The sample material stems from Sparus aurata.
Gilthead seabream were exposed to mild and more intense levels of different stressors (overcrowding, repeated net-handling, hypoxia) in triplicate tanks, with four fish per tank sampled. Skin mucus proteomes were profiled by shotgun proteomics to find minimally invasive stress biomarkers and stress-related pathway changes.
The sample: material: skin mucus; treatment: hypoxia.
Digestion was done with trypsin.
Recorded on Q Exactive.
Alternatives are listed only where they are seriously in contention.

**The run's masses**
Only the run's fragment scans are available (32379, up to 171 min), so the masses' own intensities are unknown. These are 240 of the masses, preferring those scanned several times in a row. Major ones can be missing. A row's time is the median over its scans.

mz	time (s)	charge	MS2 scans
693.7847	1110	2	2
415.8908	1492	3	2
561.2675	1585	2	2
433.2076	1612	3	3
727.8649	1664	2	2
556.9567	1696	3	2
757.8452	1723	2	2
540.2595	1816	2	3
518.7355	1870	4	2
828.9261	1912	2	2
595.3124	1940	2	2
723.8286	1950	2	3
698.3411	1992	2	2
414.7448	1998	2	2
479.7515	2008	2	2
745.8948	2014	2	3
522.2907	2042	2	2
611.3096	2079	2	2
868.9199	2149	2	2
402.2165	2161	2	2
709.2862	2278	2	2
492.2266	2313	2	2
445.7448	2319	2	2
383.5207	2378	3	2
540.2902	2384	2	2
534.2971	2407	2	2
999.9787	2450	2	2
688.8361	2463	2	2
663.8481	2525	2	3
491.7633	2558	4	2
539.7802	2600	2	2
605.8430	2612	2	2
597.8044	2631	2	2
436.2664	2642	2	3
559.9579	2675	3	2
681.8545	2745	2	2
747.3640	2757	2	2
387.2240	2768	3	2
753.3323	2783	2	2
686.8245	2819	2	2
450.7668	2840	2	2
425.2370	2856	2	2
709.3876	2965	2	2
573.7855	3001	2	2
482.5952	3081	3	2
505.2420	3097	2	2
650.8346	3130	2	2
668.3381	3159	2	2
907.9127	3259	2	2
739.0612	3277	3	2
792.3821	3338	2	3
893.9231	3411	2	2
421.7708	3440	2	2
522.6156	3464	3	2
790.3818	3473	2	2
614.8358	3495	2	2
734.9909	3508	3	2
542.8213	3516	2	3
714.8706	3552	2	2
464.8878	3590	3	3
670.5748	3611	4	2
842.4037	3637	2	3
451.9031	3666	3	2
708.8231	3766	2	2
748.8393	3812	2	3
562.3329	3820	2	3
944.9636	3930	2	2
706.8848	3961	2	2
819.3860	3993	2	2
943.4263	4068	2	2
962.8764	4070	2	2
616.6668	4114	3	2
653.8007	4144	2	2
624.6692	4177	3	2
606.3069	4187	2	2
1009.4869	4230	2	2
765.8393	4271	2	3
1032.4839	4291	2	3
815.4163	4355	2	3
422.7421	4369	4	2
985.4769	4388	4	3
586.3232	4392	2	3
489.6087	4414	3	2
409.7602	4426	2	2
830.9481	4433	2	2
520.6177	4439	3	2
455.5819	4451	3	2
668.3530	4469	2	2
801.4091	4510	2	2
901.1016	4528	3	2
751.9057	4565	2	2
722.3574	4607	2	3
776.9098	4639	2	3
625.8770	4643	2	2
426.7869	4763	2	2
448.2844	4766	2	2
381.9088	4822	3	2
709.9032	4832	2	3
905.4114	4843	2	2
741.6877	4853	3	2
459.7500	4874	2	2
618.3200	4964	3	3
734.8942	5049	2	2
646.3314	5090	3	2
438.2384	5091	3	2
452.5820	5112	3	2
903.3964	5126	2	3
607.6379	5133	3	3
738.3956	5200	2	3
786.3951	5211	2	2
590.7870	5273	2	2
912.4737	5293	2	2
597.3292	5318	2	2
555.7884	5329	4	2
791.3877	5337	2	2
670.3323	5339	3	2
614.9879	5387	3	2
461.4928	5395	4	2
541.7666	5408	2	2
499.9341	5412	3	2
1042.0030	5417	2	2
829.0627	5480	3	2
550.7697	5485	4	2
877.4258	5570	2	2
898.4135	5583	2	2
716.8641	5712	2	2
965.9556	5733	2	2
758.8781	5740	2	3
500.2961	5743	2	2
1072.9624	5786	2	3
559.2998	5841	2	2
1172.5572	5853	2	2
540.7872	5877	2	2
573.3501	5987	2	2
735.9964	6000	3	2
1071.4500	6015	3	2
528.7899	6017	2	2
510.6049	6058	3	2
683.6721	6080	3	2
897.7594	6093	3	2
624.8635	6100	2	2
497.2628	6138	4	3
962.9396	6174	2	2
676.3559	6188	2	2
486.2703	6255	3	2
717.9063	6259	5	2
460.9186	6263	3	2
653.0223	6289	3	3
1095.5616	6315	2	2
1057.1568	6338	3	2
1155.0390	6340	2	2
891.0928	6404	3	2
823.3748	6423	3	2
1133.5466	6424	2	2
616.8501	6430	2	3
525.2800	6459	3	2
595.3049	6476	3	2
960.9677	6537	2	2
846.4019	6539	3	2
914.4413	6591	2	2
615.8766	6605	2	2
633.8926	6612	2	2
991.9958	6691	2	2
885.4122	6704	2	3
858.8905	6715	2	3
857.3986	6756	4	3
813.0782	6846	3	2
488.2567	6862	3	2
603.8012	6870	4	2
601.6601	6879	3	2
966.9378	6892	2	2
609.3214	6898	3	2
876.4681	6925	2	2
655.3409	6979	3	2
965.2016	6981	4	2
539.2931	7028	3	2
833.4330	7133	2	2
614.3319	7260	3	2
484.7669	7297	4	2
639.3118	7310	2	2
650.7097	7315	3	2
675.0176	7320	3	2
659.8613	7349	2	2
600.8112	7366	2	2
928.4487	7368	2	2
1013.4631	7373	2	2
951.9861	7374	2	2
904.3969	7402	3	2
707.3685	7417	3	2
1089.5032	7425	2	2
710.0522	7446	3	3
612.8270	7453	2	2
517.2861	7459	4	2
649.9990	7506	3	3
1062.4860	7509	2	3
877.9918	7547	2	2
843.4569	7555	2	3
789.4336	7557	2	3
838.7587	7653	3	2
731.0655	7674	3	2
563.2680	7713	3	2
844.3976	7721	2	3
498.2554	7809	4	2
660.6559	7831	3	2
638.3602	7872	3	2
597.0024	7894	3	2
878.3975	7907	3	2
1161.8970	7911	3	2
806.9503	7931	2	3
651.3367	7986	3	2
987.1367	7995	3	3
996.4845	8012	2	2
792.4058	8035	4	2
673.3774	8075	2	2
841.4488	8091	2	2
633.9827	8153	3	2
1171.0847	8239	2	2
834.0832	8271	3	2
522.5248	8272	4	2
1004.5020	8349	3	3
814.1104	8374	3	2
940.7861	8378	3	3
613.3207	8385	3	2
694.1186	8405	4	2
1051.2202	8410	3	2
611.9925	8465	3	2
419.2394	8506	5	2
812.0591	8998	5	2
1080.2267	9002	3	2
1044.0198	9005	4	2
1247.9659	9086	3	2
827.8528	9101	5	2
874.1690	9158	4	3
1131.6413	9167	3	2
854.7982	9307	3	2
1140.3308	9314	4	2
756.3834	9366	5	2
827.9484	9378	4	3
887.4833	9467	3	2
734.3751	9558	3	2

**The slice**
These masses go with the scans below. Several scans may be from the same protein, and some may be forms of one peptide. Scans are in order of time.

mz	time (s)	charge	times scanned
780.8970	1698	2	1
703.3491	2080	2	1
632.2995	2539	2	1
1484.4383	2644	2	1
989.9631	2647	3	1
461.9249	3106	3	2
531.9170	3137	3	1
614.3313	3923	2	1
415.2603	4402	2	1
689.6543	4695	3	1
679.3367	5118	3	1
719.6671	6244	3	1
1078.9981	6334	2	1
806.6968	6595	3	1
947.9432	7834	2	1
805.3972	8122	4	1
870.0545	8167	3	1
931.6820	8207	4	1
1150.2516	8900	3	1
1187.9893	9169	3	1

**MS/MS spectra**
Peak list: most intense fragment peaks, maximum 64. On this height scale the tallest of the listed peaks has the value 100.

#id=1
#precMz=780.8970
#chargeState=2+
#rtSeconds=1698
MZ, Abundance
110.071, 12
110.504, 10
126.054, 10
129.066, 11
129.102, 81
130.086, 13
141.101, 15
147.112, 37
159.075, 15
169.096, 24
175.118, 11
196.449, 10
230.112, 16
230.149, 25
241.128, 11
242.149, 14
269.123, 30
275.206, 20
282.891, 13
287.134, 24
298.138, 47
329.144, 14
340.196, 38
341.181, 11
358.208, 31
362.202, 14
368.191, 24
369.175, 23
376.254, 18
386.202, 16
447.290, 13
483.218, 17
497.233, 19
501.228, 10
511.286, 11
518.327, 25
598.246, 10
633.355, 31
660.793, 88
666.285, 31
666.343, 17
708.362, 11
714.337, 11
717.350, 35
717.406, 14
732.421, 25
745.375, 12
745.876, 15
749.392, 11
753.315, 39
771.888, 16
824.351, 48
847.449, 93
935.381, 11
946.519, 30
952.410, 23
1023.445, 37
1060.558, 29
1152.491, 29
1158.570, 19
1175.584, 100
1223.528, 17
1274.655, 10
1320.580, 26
Fragment assignments: b2 at 129.066, y1-H2O at 129.102, y1-NH3 at 130.086, y1 at 147.112, GT internal at 159.075, b3 at 230.112, TK internal at 230.149, b4-H2O at 269.123, y2 at 275.206, b4 at 287.134, VDN internal at 329.144, a5 at 358.208, b5-H2O at 368.191, y3 at 376.254, b5 at 386.202, y4 at 447.290, b6-H2O at 483.218, b6 at 501.228, y5 at 518.327, b7-NH3 at 598.246, y6 at 633.355, y13^2+ at 666.343, b8 at 714.337, y7 at 732.421, y15^2+ at 745.375, y15^2+ M+1 at 745.876, precursor-H2O^2+ at 771.888, y8 at 847.449, y9 at 946.519, y10 at 1060.558, y11 at 1175.584, y12 at 1274.655
Candidate: AGTGVDNVDVDAATKK - secure
Another precursor seems to contribute: AGLPAEAQASSGC[+57.0215]SGAK (2+), giving b3 at 242.149, y4 at 362.202, y7 at 666.285, y8 at 753.315, y9 at 824.351, y10 at 952.410, y11 at 1023.445, y12 at 1152.491, y13 at 1223.528, y14 at 1320.580

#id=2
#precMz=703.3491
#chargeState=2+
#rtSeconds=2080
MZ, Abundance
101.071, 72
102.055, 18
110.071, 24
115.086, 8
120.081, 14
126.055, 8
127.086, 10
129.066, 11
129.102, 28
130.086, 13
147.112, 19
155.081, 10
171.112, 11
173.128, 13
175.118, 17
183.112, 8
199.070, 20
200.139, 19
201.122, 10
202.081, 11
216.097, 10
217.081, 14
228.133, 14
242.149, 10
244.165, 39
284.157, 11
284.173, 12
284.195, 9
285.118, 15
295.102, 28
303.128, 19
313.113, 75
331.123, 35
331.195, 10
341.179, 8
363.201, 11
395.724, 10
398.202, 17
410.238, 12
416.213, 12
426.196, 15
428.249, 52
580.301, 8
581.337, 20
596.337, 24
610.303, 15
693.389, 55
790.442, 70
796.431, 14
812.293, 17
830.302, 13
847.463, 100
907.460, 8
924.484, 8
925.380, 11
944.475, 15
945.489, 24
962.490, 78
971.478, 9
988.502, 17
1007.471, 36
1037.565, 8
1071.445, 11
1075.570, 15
Fragment assignments: a1 at 102.055, GP-CO internal at 127.086, y1-H2O at 129.102, y1-NH3 at 130.086, y1 at 147.112, GP internal at 155.081, b2-H2O at 199.070, NL-CO internal at 200.139, SN internal at 202.081, b2 at 217.081, NL internal at 228.133, y2 at 244.165, a3 at 303.128, b3-H2O at 313.113, b3 at 331.123, y3 at 331.195, PPPA internal at 363.201, y8^2+ at 395.724, y4-H2O at 410.238, b4-H2O at 426.196, y4 at 428.249, y6 at 596.337, y7 at 693.389, y8 at 790.442, y9 at 847.463, y10-H2O at 944.475, y10 at 962.490, y11 at 1075.570
Candidate: ESNLDGPPPAPSPK - secure

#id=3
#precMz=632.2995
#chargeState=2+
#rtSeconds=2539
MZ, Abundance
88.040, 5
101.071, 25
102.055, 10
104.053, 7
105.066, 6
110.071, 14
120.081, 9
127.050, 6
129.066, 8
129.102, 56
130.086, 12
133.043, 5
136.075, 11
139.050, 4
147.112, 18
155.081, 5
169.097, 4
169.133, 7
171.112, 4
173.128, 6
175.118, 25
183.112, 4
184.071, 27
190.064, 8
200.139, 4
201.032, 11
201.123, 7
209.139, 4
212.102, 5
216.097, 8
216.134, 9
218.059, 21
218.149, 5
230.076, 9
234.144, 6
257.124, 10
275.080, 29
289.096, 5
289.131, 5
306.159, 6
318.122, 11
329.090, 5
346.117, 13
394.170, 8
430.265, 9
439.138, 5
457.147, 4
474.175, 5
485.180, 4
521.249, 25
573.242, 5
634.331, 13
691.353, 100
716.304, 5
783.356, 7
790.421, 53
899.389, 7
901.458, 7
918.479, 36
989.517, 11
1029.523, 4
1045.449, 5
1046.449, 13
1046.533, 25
Fragment assignments: immonium Q at 101.071, immonium M at 104.053, GA internal at 129.066, immonium C(cam) at 133.043, GL internal at 171.112, LS-CO internal at 173.128, y1 at 175.118, LS-H2O internal at 183.112, a2 at 190.064, LS internal at 201.123, SQ internal at 216.097, b2 at 218.059, GAQ internal at 257.124, b3 at 275.080, C[+57.0215]GA internal at 289.096, y2-NH3 at 289.131, y2 at 306.159, a4 at 318.122, b4 at 346.117, b5-NH3 at 457.147, b5 at 474.175, y4 at 521.249, b6 at 573.242, y5 at 634.331, y6 at 691.353, y7 at 790.421, y8-NH3 at 901.458, y8 at 918.479, y9 at 989.517, y10 at 1046.533
Candidate: GC[+57.0215]GAQVGLSQMR - secure

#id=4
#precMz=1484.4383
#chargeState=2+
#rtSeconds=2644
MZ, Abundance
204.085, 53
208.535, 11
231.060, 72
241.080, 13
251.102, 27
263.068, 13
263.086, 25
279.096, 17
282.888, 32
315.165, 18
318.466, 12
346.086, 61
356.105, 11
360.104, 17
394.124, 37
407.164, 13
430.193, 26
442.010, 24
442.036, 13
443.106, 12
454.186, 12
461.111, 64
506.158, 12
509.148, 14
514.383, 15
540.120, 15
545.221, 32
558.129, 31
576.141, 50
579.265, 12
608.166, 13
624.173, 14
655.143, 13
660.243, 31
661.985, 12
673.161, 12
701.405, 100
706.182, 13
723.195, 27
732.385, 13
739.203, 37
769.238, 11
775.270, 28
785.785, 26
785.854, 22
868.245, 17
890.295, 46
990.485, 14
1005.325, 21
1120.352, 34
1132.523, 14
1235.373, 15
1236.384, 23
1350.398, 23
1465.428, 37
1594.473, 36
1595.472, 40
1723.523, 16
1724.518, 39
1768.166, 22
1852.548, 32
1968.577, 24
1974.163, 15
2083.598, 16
Fragment assignments: y2 at 263.086, b3 at 315.165, DDD internal at 346.086, y3-H2O at 360.104, DDY internal at 394.124, b4 at 430.193, DDDD internal at 461.111, DDYD internal at 509.148, b5 at 545.221, y5 at 608.166, b6 at 660.243, y6 at 723.195, b7 at 775.270, y7-H2O at 868.245, b8 at 890.295, b9 at 1005.325, b10 at 1120.352, b11 at 1235.373, b12 at 1350.398, b13 at 1465.428, b14 at 1594.473, b14 M+1 at 1595.472, b15 at 1723.523, b16 at 1852.548
Candidate: KADDDDDDDDDDDEEEDDYDDDDDE - secure

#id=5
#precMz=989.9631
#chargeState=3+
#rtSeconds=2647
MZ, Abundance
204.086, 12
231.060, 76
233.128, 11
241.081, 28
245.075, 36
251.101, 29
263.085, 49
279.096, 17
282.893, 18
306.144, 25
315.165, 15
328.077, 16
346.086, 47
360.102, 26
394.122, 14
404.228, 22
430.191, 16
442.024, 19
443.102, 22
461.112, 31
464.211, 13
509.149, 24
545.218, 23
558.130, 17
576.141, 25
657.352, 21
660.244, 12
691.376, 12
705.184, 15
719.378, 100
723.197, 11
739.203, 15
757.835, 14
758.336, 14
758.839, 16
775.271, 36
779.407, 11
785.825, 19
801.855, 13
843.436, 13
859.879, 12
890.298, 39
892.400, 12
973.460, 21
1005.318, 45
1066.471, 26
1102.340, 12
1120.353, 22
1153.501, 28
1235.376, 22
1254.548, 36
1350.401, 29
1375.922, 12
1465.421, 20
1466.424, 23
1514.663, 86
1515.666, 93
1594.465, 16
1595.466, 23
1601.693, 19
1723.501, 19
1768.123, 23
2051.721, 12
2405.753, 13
The same neutral mass as scan 4, at another charge and at about the same time. Recurring here: scan 4's b10, b11, b12, b13, b14, b15, y2 and y6.
Fragment assignments: y2-H2O at 245.075, y2 at 263.085, b3 at 315.165, DDD internal at 346.086, y3-H2O at 360.102, DDY internal at 394.122, b4 at 430.191, DDDD internal at 461.112, DDYD internal at 509.149, b5 at 545.218, b6 at 660.244, y6-H2O at 705.184, y6 at 723.197, b7 at 775.271, b8 at 890.298, b9 at 1005.318, b10-H2O at 1102.340, b10 at 1120.353, b11 at 1235.376, b12 at 1350.401, b13 at 1465.421, b13 M+1 at 1466.424, b14 at 1594.465, b14 M+1 at 1595.466, b15 at 1723.501
Candidate: KADDDDDDDDDDDEEEDDYDDDDDE - secure
Another precursor seems to contribute: SAFASPYTSSSSSNSSSPAR (2+), giving b3 at 306.144, b5 at 464.211, y11 at 1066.471, y12 at 1153.501, y13 at 1254.548, y15 at 1514.663, y16 at 1601.693

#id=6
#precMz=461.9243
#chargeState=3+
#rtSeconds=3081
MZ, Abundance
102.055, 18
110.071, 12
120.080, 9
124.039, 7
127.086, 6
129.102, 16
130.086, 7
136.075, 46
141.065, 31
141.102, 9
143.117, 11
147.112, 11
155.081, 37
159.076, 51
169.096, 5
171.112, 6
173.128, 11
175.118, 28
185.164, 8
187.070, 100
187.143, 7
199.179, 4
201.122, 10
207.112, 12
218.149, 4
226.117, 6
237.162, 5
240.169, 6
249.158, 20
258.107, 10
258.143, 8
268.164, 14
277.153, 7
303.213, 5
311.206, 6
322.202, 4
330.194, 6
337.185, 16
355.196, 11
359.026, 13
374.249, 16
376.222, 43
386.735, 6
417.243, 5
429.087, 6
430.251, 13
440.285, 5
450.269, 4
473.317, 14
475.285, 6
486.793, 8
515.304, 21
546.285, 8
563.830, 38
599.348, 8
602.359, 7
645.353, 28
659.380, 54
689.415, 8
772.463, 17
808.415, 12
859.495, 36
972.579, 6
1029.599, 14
Fragment assignments: immonium E at 102.055, PG-CO internal at 127.086, AP-CO internal at 141.102, GL-CO internal at 143.117, PG internal at 155.081, a2 at 159.076, AP internal at 169.096, GL internal at 171.112, LS-CO internal at 173.128, y1 at 175.118, b2 at 187.070, LS internal at 201.122, APG internal at 226.117, y4^2+ at 237.162, b3 at 258.107, GLS internal at 258.143, PGL internal at 268.164, y2 at 303.213, y6^2+ at 330.194, PGLS internal at 355.196, y3 at 374.249, y11^3+ at 376.222, y7^2+ at 386.735, y8^2+ at 430.251, y4 at 473.317, y9^2+ at 486.793, y10^2+ at 515.304, y11^2+ at 563.830, y12^2+ at 599.348, y5 at 602.359, y6 at 659.380, y7 at 772.463, y8 at 859.495, y9 at 972.579, y10 at 1029.599
Candidate: GEAPGLSIGEVAKR - secure

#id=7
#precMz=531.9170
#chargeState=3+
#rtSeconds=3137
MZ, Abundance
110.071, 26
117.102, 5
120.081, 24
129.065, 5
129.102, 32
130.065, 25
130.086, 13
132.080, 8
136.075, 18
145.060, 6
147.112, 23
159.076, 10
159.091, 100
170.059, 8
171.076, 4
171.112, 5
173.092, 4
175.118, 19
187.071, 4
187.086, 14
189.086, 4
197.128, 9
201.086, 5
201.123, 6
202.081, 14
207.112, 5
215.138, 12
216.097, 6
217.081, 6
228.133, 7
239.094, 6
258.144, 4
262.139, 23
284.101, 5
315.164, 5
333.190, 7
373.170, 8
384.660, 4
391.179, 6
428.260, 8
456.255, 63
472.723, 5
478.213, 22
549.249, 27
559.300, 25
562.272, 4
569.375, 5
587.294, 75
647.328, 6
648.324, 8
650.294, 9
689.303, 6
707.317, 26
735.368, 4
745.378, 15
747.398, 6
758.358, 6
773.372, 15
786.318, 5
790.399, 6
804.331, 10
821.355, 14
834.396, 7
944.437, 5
Fragment assignments: y1-H2O at 129.102, y1-NH3 at 130.086, y1 at 147.112, GT internal at 159.076, immonium W at 159.091, LG internal at 171.112, TA internal at 173.092, GE internal at 187.071, y3-H2O^2+ at 187.086, SE-CO internal at 189.086, SE internal at 217.081, y2 at 262.139, y3-H2O at 373.170, y3 at 391.179, a4 at 428.260, b4 at 456.255, b8^2+ at 472.723, y4 at 478.213, y5 at 549.249, a5 at 559.300, b5 at 587.294, y6 at 650.294, y7-H2O at 689.303, y7 at 707.317, a6 at 745.378, b6 at 773.372, y8-NH3 at 804.331, y8 at 821.355, b8 at 944.437
Candidate: RLGEMWNGTASEDK - secure

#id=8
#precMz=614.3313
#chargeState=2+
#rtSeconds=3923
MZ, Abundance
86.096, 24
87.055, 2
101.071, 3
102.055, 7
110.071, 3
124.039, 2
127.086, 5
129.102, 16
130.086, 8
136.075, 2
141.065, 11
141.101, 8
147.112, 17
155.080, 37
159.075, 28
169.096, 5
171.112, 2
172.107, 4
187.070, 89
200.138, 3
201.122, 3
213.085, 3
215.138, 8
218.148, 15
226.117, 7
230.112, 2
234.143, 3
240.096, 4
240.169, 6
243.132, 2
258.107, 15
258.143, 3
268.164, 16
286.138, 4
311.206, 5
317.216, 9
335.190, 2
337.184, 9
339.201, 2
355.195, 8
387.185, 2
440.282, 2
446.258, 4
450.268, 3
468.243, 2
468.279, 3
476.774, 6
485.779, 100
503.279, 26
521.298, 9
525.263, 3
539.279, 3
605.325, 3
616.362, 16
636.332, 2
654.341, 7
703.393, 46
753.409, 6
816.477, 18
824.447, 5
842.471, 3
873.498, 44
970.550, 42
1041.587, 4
Against scan 6, the neutral mass is about 156.10 Da lighter. The peaks in common include that scan's b2 and b3. Moved by the same mass: scan 6's y2 to 147.112 (y1 here), y3 to 218.148 (y2 here), y4 to 317.216 (y3 here), y5 to 446.258 (y4 here), y6 to 503.279 (y5 here).
Fragment assignments: immonium L/I at 86.096, immonium E at 102.055, PG-CO internal at 127.086, y1-H2O at 129.102, y1-NH3 at 130.086, AP-CO internal at 141.101, y1 at 147.112, PG internal at 155.080, a2 at 159.075, AP internal at 169.096, GL internal at 171.112, b2 at 187.070, y2-H2O at 200.138, y2-NH3 at 201.122, y2 at 218.148, APG internal at 226.117, a3 at 230.112, b3-H2O at 240.096, b3 at 258.107, GLS internal at 258.143, PGL internal at 268.164, GEV internal at 286.138, y3 at 317.216, APGL internal at 339.201, PGLS internal at 355.195, SIGE internal at 387.185, y4 at 446.258, PGLSI internal at 468.279, y10-H2O^2+ at 476.774, y10^2+ at 485.779, y5 at 503.279, y11^2+ at 521.298, b6 at 525.263, precursor-H2O^2+ at 605.325, y6 at 616.362, y7 at 703.393, y8 at 816.477, y9 at 873.498, y10 at 970.550, y11 at 1041.587
Candidate: GEAPGLSIGEVAK - secure

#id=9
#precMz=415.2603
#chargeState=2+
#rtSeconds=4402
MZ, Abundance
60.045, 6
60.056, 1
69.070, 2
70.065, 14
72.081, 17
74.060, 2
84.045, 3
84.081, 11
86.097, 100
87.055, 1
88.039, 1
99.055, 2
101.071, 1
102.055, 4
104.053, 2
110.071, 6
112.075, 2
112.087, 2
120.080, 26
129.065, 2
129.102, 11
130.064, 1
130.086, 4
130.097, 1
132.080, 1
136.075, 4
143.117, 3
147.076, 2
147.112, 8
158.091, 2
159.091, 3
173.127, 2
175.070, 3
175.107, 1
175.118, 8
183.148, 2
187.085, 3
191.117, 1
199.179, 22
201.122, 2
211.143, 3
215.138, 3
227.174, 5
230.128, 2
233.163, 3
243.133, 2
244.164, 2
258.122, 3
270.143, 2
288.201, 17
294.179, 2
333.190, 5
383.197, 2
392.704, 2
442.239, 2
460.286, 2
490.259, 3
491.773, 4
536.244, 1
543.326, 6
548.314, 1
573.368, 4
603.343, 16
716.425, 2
Fragment assignments: immonium S at 60.045, immonium L/I at 86.097, immonium D at 88.039, immonium R-NH3 at 112.087, y1-NH3 at 158.091, LS-CO internal at 173.127, y1 at 175.118, a2 at 199.179, LS internal at 201.122, b2 at 227.174, y2 at 288.201, y4 at 490.259, y5 at 603.343, y6 at 716.425
Candidate: LILSDLR - uncertain; else LLLSDLR - uncertain

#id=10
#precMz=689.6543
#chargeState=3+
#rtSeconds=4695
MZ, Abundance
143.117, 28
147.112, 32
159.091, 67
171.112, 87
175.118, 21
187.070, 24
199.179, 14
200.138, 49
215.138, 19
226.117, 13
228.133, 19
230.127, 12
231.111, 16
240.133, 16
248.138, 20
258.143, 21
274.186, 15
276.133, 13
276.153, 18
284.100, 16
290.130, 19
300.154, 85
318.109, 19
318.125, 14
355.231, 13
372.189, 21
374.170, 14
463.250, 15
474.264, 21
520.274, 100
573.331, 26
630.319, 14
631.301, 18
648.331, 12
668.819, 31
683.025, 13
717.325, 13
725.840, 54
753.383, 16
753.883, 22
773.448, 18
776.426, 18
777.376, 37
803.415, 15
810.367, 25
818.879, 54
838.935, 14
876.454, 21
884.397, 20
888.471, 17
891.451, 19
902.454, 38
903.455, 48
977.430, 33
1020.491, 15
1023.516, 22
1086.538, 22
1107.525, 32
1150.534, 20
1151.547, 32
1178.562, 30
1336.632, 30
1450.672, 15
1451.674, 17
Fragment assignments: a2 at 143.117, y1 at 147.112, immonium W at 159.091, b2 at 171.112, GE internal at 187.070, QP internal at 226.117, y2-H2O at 258.143, y2 at 276.153, MW-CO internal at 290.130, b3 at 300.154, GEM internal at 318.109, MW internal at 318.125, PFE internal at 374.170, y4 at 520.274, y5-H2O at 630.319, y5-NH3 at 631.301, y5 at 648.331, y12^2+ at 668.819, y13-NH3^2+ at 717.325, y13^2+ at 725.840, y6 at 776.426, y14-NH3^2+ at 810.367, y14^2+ at 818.879, y15^2+ at 884.397, y7 at 891.451, y17^2+ at 977.430, y8 at 1020.491, y9 at 1107.525, y10 at 1178.562, y12 at 1336.632, y13 at 1450.672, y13 M+1 at 1451.674
Candidate: LGEMWNGTASEDKQPFEK - secure

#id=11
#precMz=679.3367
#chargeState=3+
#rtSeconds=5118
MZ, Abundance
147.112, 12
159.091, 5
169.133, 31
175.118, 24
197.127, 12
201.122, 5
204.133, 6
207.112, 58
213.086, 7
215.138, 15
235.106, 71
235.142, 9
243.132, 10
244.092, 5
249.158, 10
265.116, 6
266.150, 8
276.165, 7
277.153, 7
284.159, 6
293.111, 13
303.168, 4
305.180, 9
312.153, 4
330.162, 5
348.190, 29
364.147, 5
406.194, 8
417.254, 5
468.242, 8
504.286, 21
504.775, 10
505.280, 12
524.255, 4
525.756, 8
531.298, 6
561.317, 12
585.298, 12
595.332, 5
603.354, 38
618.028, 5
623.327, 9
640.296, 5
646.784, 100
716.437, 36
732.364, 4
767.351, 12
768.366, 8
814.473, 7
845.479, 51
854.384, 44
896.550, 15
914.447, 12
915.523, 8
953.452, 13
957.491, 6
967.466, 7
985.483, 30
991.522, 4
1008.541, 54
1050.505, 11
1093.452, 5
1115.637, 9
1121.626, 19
Fragment assignments: y1 at 147.112, immonium W at 159.091, y2 at 204.133, y3 at 305.180, y4 at 468.242, b4 at 524.255, y10^2+ at 525.756, a5 at 595.332, b5 at 623.327, y7 at 767.351, y8 at 854.384, b8 at 914.447, y9 at 953.452, a9 at 957.491, b9-H2O at 967.466, b9 at 985.483, y10 at 1050.505
Candidate: LWSHVYAGAPVSSPDYTGK isolated at M+1 - secure

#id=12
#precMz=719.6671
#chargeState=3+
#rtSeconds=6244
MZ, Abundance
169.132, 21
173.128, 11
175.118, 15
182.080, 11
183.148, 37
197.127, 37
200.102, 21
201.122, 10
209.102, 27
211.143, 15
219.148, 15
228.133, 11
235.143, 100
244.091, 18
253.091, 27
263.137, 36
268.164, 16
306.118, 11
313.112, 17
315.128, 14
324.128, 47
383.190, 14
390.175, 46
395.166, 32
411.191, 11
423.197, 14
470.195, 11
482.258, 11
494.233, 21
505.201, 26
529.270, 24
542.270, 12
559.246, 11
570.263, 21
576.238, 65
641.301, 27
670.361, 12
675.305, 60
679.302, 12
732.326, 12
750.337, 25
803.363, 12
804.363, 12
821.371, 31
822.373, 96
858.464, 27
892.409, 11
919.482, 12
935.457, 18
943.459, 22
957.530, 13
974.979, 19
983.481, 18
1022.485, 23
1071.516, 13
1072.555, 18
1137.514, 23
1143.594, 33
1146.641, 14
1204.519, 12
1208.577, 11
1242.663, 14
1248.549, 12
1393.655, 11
Fragment assignments: SL-CO internal at 173.128, y1 at 182.080, AQ internal at 200.102, SL internal at 201.122, HA internal at 209.102, a2 at 235.143, QD internal at 244.091, DH internal at 253.091, b2 at 263.137, AQD internal at 315.128, ADH internal at 324.128, y3 at 390.175, ADHA internal at 395.166, VADH internal at 423.197, y4 at 505.201, y5 at 576.238, y6 at 675.305, b8 at 679.302, b9-H2O at 732.326, b9 at 750.337, b10-H2O at 803.363, y7-H2O at 804.363, b10 at 821.371, y7 at 822.373, b11 at 892.409, y8 at 935.457, y9 at 1022.485, y10 at 1137.514, b14-H2O at 1204.519, y11-NH3 at 1248.549
Candidate: YVSSGAGGAAAQDSLFVADHAY - secure

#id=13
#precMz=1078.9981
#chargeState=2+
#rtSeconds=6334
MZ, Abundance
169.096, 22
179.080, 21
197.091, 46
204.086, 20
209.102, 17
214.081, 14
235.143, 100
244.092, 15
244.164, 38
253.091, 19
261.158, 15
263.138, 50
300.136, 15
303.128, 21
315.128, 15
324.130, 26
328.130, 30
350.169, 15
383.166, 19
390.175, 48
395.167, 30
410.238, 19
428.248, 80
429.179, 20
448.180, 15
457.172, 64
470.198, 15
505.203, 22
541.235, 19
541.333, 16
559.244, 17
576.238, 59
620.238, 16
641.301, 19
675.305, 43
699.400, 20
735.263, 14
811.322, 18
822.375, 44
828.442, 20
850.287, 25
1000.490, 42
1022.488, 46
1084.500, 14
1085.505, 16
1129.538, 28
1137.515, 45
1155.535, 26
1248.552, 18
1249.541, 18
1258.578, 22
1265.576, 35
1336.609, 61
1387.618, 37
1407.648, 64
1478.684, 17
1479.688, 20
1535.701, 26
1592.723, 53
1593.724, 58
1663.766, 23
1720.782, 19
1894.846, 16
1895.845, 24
Same neutral mass as scan 12, at another charge. Recurring here: that scan's b2, y3, y4, y5, y6, y7, y9 and y10.
Fragment assignments: HA internal at 209.102, a2 at 235.143, QD internal at 244.092, DH internal at 253.091, LF internal at 261.158, b2 at 263.138, SSGA internal at 303.128, AQD internal at 315.128, ADH internal at 324.130, b3 at 350.169, y3 at 390.175, ADHA internal at 395.167, y4 at 505.203, y5 at 576.238, y6 at 675.305, y7 at 822.375, y9 at 1022.488, y10 at 1137.515, y11-NH3 at 1248.552, y11 at 1265.576, y12 at 1336.609, y13 at 1407.648, y14 at 1478.684, y14 M+1 at 1479.688, y15 at 1535.701, y16 at 1592.723, y16 M+1 at 1593.724, y17 at 1663.766, y18 at 1720.782, y20 at 1894.846, y20 M+1 at 1895.845
Candidate: YVSSGAGGAAAQDSLFVADHAY - secure

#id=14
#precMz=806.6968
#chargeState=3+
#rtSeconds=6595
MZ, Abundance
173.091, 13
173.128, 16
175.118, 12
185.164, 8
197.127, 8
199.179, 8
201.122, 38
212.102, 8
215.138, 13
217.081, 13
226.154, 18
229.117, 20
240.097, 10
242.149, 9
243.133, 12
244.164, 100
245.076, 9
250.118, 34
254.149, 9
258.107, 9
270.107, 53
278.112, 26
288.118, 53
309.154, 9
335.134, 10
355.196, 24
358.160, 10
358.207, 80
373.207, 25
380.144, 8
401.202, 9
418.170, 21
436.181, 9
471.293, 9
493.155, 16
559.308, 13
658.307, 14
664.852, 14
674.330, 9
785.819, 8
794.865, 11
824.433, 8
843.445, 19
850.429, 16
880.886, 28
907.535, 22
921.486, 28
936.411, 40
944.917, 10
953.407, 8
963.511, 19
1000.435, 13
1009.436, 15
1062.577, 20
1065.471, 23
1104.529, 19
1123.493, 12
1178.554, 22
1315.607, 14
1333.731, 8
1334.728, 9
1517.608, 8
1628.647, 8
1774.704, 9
Fragment assignments: b2 at 173.091, DL-CO internal at 201.122, LE-CO internal at 215.138, TD internal at 217.081, y2-H2O at 226.154, DL internal at 229.117, EQ-H2O internal at 240.097, LE internal at 243.133, y2 at 244.164, EQ internal at 258.107, b3-H2O at 270.107, b3 at 288.118, y3-H2O at 355.196, DLE internal at 358.160, y3 at 373.207, b4 at 401.202, y5 at 559.308, b6 at 658.307, y6 at 674.330, y13^2+ at 794.865, y15^2+ at 880.886, y16-NH3^2+ at 936.411, y16^2+ at 944.917, y17-H2O^2+ at 1000.435, y17^2+ at 1009.436, y9 at 1065.471, y19^2+ at 1123.493, y10 at 1178.554, y11 at 1315.607
Candidate: ATDLEQGDSWHLEFDDSVEPK - secure

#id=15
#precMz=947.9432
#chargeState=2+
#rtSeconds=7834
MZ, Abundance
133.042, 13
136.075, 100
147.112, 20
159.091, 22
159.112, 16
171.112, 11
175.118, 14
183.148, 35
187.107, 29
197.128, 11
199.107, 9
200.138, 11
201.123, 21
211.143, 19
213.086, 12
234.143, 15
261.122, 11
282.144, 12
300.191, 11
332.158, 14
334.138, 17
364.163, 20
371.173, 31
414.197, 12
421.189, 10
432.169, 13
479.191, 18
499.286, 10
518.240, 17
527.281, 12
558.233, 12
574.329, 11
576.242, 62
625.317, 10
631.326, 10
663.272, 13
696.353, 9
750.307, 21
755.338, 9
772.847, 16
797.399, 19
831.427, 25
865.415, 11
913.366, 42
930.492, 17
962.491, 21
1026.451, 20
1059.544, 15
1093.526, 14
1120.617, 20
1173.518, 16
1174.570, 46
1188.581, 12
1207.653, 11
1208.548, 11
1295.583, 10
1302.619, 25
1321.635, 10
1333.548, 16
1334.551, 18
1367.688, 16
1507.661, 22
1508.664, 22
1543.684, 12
Fragment assignments: immonium Y at 136.075, y1 at 147.112, immonium W at 159.091, b3 at 432.169, y11 at 1174.570, y12 at 1321.635
Candidate: NMWAAFPPDVAGNVDYK - probable

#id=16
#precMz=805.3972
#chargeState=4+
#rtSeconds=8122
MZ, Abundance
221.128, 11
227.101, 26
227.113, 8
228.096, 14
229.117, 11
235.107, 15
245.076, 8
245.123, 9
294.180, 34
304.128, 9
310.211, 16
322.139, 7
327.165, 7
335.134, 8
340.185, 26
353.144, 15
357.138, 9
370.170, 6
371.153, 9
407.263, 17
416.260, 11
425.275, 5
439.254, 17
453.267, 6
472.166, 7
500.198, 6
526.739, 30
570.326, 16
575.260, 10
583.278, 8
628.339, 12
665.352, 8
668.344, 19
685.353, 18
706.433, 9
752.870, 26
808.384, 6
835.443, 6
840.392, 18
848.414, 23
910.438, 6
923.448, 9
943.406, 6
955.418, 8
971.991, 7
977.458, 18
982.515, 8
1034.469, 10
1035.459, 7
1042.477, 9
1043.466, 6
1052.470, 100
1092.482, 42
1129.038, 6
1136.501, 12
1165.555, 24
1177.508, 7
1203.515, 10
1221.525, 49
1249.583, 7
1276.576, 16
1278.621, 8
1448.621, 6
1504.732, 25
Fragment assignments: b2 at 235.107, b3-H2O at 304.128, IVP internal at 310.211, b3 at 322.139, PEI internal at 340.185, y3 at 416.260, PIVE internal at 439.254, PEIL internal at 453.267, y9^2+ at 526.739, y10^2+ at 583.278, PIVEPE internal at 665.352, y5 at 668.344, y13^2+ at 752.870, y14-H2O^2+ at 808.384, y7 at 840.392, b8-CH4SO at 943.406, y8 at 955.418, y17^2+ at 971.991, y9-H2O at 1034.469, y9 at 1052.470, y10 at 1165.555, b10 at 1177.508, b11 at 1276.576, y13 at 1504.732
Candidate: YASIC[+57.0215]QM[+15.9949]HGIVPIVEPEILPDGDHDLQR - probable

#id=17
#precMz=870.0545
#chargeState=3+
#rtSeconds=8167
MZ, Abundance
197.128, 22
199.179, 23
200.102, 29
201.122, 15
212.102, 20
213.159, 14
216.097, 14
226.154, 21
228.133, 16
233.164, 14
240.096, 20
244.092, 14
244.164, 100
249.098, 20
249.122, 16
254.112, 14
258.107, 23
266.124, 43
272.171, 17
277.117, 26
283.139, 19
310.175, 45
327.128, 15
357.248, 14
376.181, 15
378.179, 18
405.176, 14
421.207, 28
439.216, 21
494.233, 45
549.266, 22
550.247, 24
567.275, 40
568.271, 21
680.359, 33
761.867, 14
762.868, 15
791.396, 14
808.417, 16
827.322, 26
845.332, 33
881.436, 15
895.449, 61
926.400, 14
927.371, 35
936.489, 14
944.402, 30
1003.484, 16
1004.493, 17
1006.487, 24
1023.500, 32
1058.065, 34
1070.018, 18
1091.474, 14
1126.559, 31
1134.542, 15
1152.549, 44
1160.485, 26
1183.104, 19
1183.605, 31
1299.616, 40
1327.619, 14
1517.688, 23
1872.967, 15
Fragment assignments: b2 at 200.102, QS internal at 216.097, EQ-H2O internal at 240.096, AGD internal at 244.092, FE-CO internal at 249.122, b3-NH3 at 254.112, EQ internal at 258.107, FE internal at 277.117, y2 at 310.175, FEQ internal at 405.176, y3-H2O at 421.207, y3 at 439.216, y4-H2O at 549.266, y4-NH3 at 550.247, y4 at 567.275, y5 at 680.359, y6-NH3 at 791.396, y6 at 808.417, b10-H2O at 827.322, b10 at 845.332, y7 at 895.449, b11-H2O at 926.400, b11-NH3 at 927.371, b11 at 944.402, y8-NH3 at 1006.487, y8 at 1023.500, b12 at 1091.474, y9-H2O at 1134.542, y9 at 1152.549, b13-H2O at 1160.485, y10 at 1299.616, y12 at 1517.688
Candidate: QAAGDGGSSNVFSMFEQSQIQEYK - probable

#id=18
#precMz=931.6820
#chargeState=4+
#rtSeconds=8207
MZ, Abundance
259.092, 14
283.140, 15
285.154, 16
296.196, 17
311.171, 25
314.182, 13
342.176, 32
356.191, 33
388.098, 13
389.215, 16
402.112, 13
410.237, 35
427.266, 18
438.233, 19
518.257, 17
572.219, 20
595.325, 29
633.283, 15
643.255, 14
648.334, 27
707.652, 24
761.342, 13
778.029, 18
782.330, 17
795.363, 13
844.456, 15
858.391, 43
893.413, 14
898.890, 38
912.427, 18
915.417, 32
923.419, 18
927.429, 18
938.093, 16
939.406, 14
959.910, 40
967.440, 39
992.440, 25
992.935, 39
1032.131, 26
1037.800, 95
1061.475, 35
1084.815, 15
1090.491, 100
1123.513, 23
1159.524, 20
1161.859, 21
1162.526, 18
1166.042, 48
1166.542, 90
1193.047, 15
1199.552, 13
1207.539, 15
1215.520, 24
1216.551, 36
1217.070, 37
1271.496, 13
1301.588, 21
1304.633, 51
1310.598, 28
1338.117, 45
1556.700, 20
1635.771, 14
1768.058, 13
Fragment assignments: ANV internal at 285.154, GANV internal at 342.176, b4 at 356.191, b5-NH3 at 438.233, y9^2+ at 595.325, y17^3+ at 707.652, b10 at 912.427, precursor-NH3^4+ at 927.429, y23^3+ at 938.093, y16^2+ at 992.440, y16^2+ M+1 at 992.935, y26^3+ at 1037.800, y27^3+ at 1061.475, y28^3+ at 1090.491, y29^3+ at 1123.513, y19^2+ at 1166.042, y19^2+ M+1 at 1166.542, y20-H2O^2+ at 1207.539, y20^2+ at 1216.551, y22^2+ at 1338.117
Candidate: IGANVSAPDSHGWTPLHC[+57.0215]SASC[+57.0215]NDRPLC[+57.0215]EFLVR - probable

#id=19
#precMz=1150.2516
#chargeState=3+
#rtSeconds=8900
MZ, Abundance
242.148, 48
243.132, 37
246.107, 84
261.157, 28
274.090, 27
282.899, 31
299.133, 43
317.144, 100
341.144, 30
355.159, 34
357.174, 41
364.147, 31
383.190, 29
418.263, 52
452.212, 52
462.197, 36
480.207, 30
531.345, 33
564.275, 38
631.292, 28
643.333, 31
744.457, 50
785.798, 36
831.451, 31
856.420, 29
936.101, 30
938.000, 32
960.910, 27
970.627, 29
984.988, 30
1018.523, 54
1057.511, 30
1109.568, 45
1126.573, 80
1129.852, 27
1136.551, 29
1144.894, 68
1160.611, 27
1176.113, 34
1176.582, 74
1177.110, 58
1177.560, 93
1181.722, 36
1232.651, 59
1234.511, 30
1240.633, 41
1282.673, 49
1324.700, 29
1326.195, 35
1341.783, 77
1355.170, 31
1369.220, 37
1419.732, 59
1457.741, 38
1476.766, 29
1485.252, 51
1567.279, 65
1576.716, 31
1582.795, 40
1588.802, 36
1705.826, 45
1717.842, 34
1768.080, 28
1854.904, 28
Fragment assignments: b3 at 246.107, b4-H2O at 299.133, b4 at 317.144, y4 at 418.263, a5 at 452.212, b5-H2O at 462.197, b5 at 480.207, y5 at 531.345, y7 at 744.457, y9 at 970.627, y17^2+ at 984.988, y20^2+ at 1126.573, y21^2+ at 1176.113, y11 at 1181.722, y22^2+ at 1232.651, y12-NH3 at 1324.700, y25^2+ at 1369.220, y26^2+ at 1419.732, y27-NH3^2+ at 1476.766, y27^2+ at 1485.252, y14 at 1588.802, y15 at 1717.842, y16 at 1854.904
Candidate: SSAAYMTSSVLVGLLNHESC[+57.0215]C[+57.0215]PNLINVLSLAK - secure

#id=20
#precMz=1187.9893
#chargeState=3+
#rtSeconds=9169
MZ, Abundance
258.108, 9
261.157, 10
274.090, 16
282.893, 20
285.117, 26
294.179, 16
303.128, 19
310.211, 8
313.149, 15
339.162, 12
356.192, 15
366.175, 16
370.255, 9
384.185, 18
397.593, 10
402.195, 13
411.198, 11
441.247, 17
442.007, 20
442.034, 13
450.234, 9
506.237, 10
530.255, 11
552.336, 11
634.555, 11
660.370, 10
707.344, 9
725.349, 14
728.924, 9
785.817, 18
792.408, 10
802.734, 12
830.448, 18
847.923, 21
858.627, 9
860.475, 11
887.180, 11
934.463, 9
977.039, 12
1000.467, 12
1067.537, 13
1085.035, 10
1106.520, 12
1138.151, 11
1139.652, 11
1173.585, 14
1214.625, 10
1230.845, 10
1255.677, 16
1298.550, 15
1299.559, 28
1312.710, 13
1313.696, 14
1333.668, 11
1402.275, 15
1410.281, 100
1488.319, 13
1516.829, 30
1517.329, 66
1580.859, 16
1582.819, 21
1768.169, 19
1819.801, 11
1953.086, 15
Fragment assignments: b4-H2O at 285.117, y2 at 294.179, b4 at 303.128, PVL internal at 310.211, b5-H2O at 384.185, b5 at 402.195, y3 at 441.247, b6 at 530.255, PVLLE internal at 552.336, b9-H2O at 725.349, y17^2+ at 977.039, y10 at 1139.652, b25^2+ at 1255.677, y25^2+ at 1410.281, y27^2+ at 1488.319, y28^2+ at 1516.829, y28^2+ M+1 at 1517.329, y29^2+ at 1580.859, y17 at 1953.086
Candidate: ASGSVQGGVPVLLELSDSVFRQPVSLTGNLLFFK - probable

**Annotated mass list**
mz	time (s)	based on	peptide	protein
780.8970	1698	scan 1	AGTGVDNVDVDAATKK	PHGDH
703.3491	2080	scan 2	ESNLDGPPPAPSPK	ppp1r13l
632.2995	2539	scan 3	GC[+57.0215]GAQVGLSQMR	RNF114
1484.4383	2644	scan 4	KADDDDDDDDDDDEEEDDYDDDDDE	High mobility group-T protein-like (A0A671YGC2)
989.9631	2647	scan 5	KADDDDDDDDDDDEEEDDYDDDDDE	High mobility group-T protein-like (A0A671YGC2)
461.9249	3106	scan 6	GEAPGLSIGEVAKR	High mobility group-T protein-like (A0A671YGC2)
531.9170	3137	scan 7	RLGEMWNGTASEDK	High mobility group-T protein-like (A0A671YGC2)
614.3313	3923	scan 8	GEAPGLSIGEVAK	High mobility group-T protein-like (A0A671YGC2)
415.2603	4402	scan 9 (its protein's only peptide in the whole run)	LILSDLR (I or L uncertain)	GALC (rests on one peptide)
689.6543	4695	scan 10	LGEMWNGTASEDKQPFEK	High mobility group-T protein-like (A0A671YGC2)
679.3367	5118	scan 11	LWSHVYAGAPVSSPDYTGK isolated at M+1	UBE2K
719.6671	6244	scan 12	YVSSGAGGAAAQDSLFVADHAY	ALDOA
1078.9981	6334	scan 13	YVSSGAGGAAAQDSLFVADHAY	ALDOA
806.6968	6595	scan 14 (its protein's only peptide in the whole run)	ATDLEQGDSWHLEFDDSVEPK	Receptor-transporting protein 3-like (A0A671Z3Q6) (rests on one peptide)
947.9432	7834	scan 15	NMWAAFPPDVAGNVDYK	MYL11
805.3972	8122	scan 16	YASIC[+57.0215]QM[+15.9949]HGIVPIVEPEILPDGDHDLQR	ALDOA
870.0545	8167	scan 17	QAAGDGGSSNVFSMFEQSQIQEYK	MYL11
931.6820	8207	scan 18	IGANVSAPDSHGWTPLHC[+57.0215]SASC[+57.0215]NDRPLC[+57.0215]EFLVR	ppp1r13l
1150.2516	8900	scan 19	SSAAYMTSSVLVGLLNHESC[+57.0215]C[+57.0215]PNLINVLSLAK	PHGDH
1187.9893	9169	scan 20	ASGSVQGGVPVLLELSDSVFRQPVSLTGNLLFFK	PHGDH

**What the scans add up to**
- Scans 1, 19 and 20: 3 peptides of D-3-phosphoglycerate dehydrogenase (PHGDH, A0A671YUI3). These scans cover residues 76-91, 367-398 and 432-465 of its 528 residues.
- Scans 2 and 18: 2 peptides of Protein phosphatase 1, regulatory subunit 13 like (ppp1r13l, A0A671XLK4). These scans cover residues 288-301 and 653-685 of its 796 residues.
- Scans 4, 5, 6, 7, 8 and 10: 5 peptides of High mobility group-T protein-like (LOC115594324, A0A671YGC2). These scans cover residues 114-145 and 182-206 of its 206 residues.
- Scans 12, 13 and 16: 2 peptides of Fructose-bisphosphate aldolase (ALDOA, A0A671VEZ0). These scans cover residues 174-201 and 343-364 of its 364 residues.
- Scans 15 and 17: 2 peptides of Myosin light chain 11 (MYL11, A0A671YA50). These scans cover residues 32-55 and 162-178 of its 192 residues.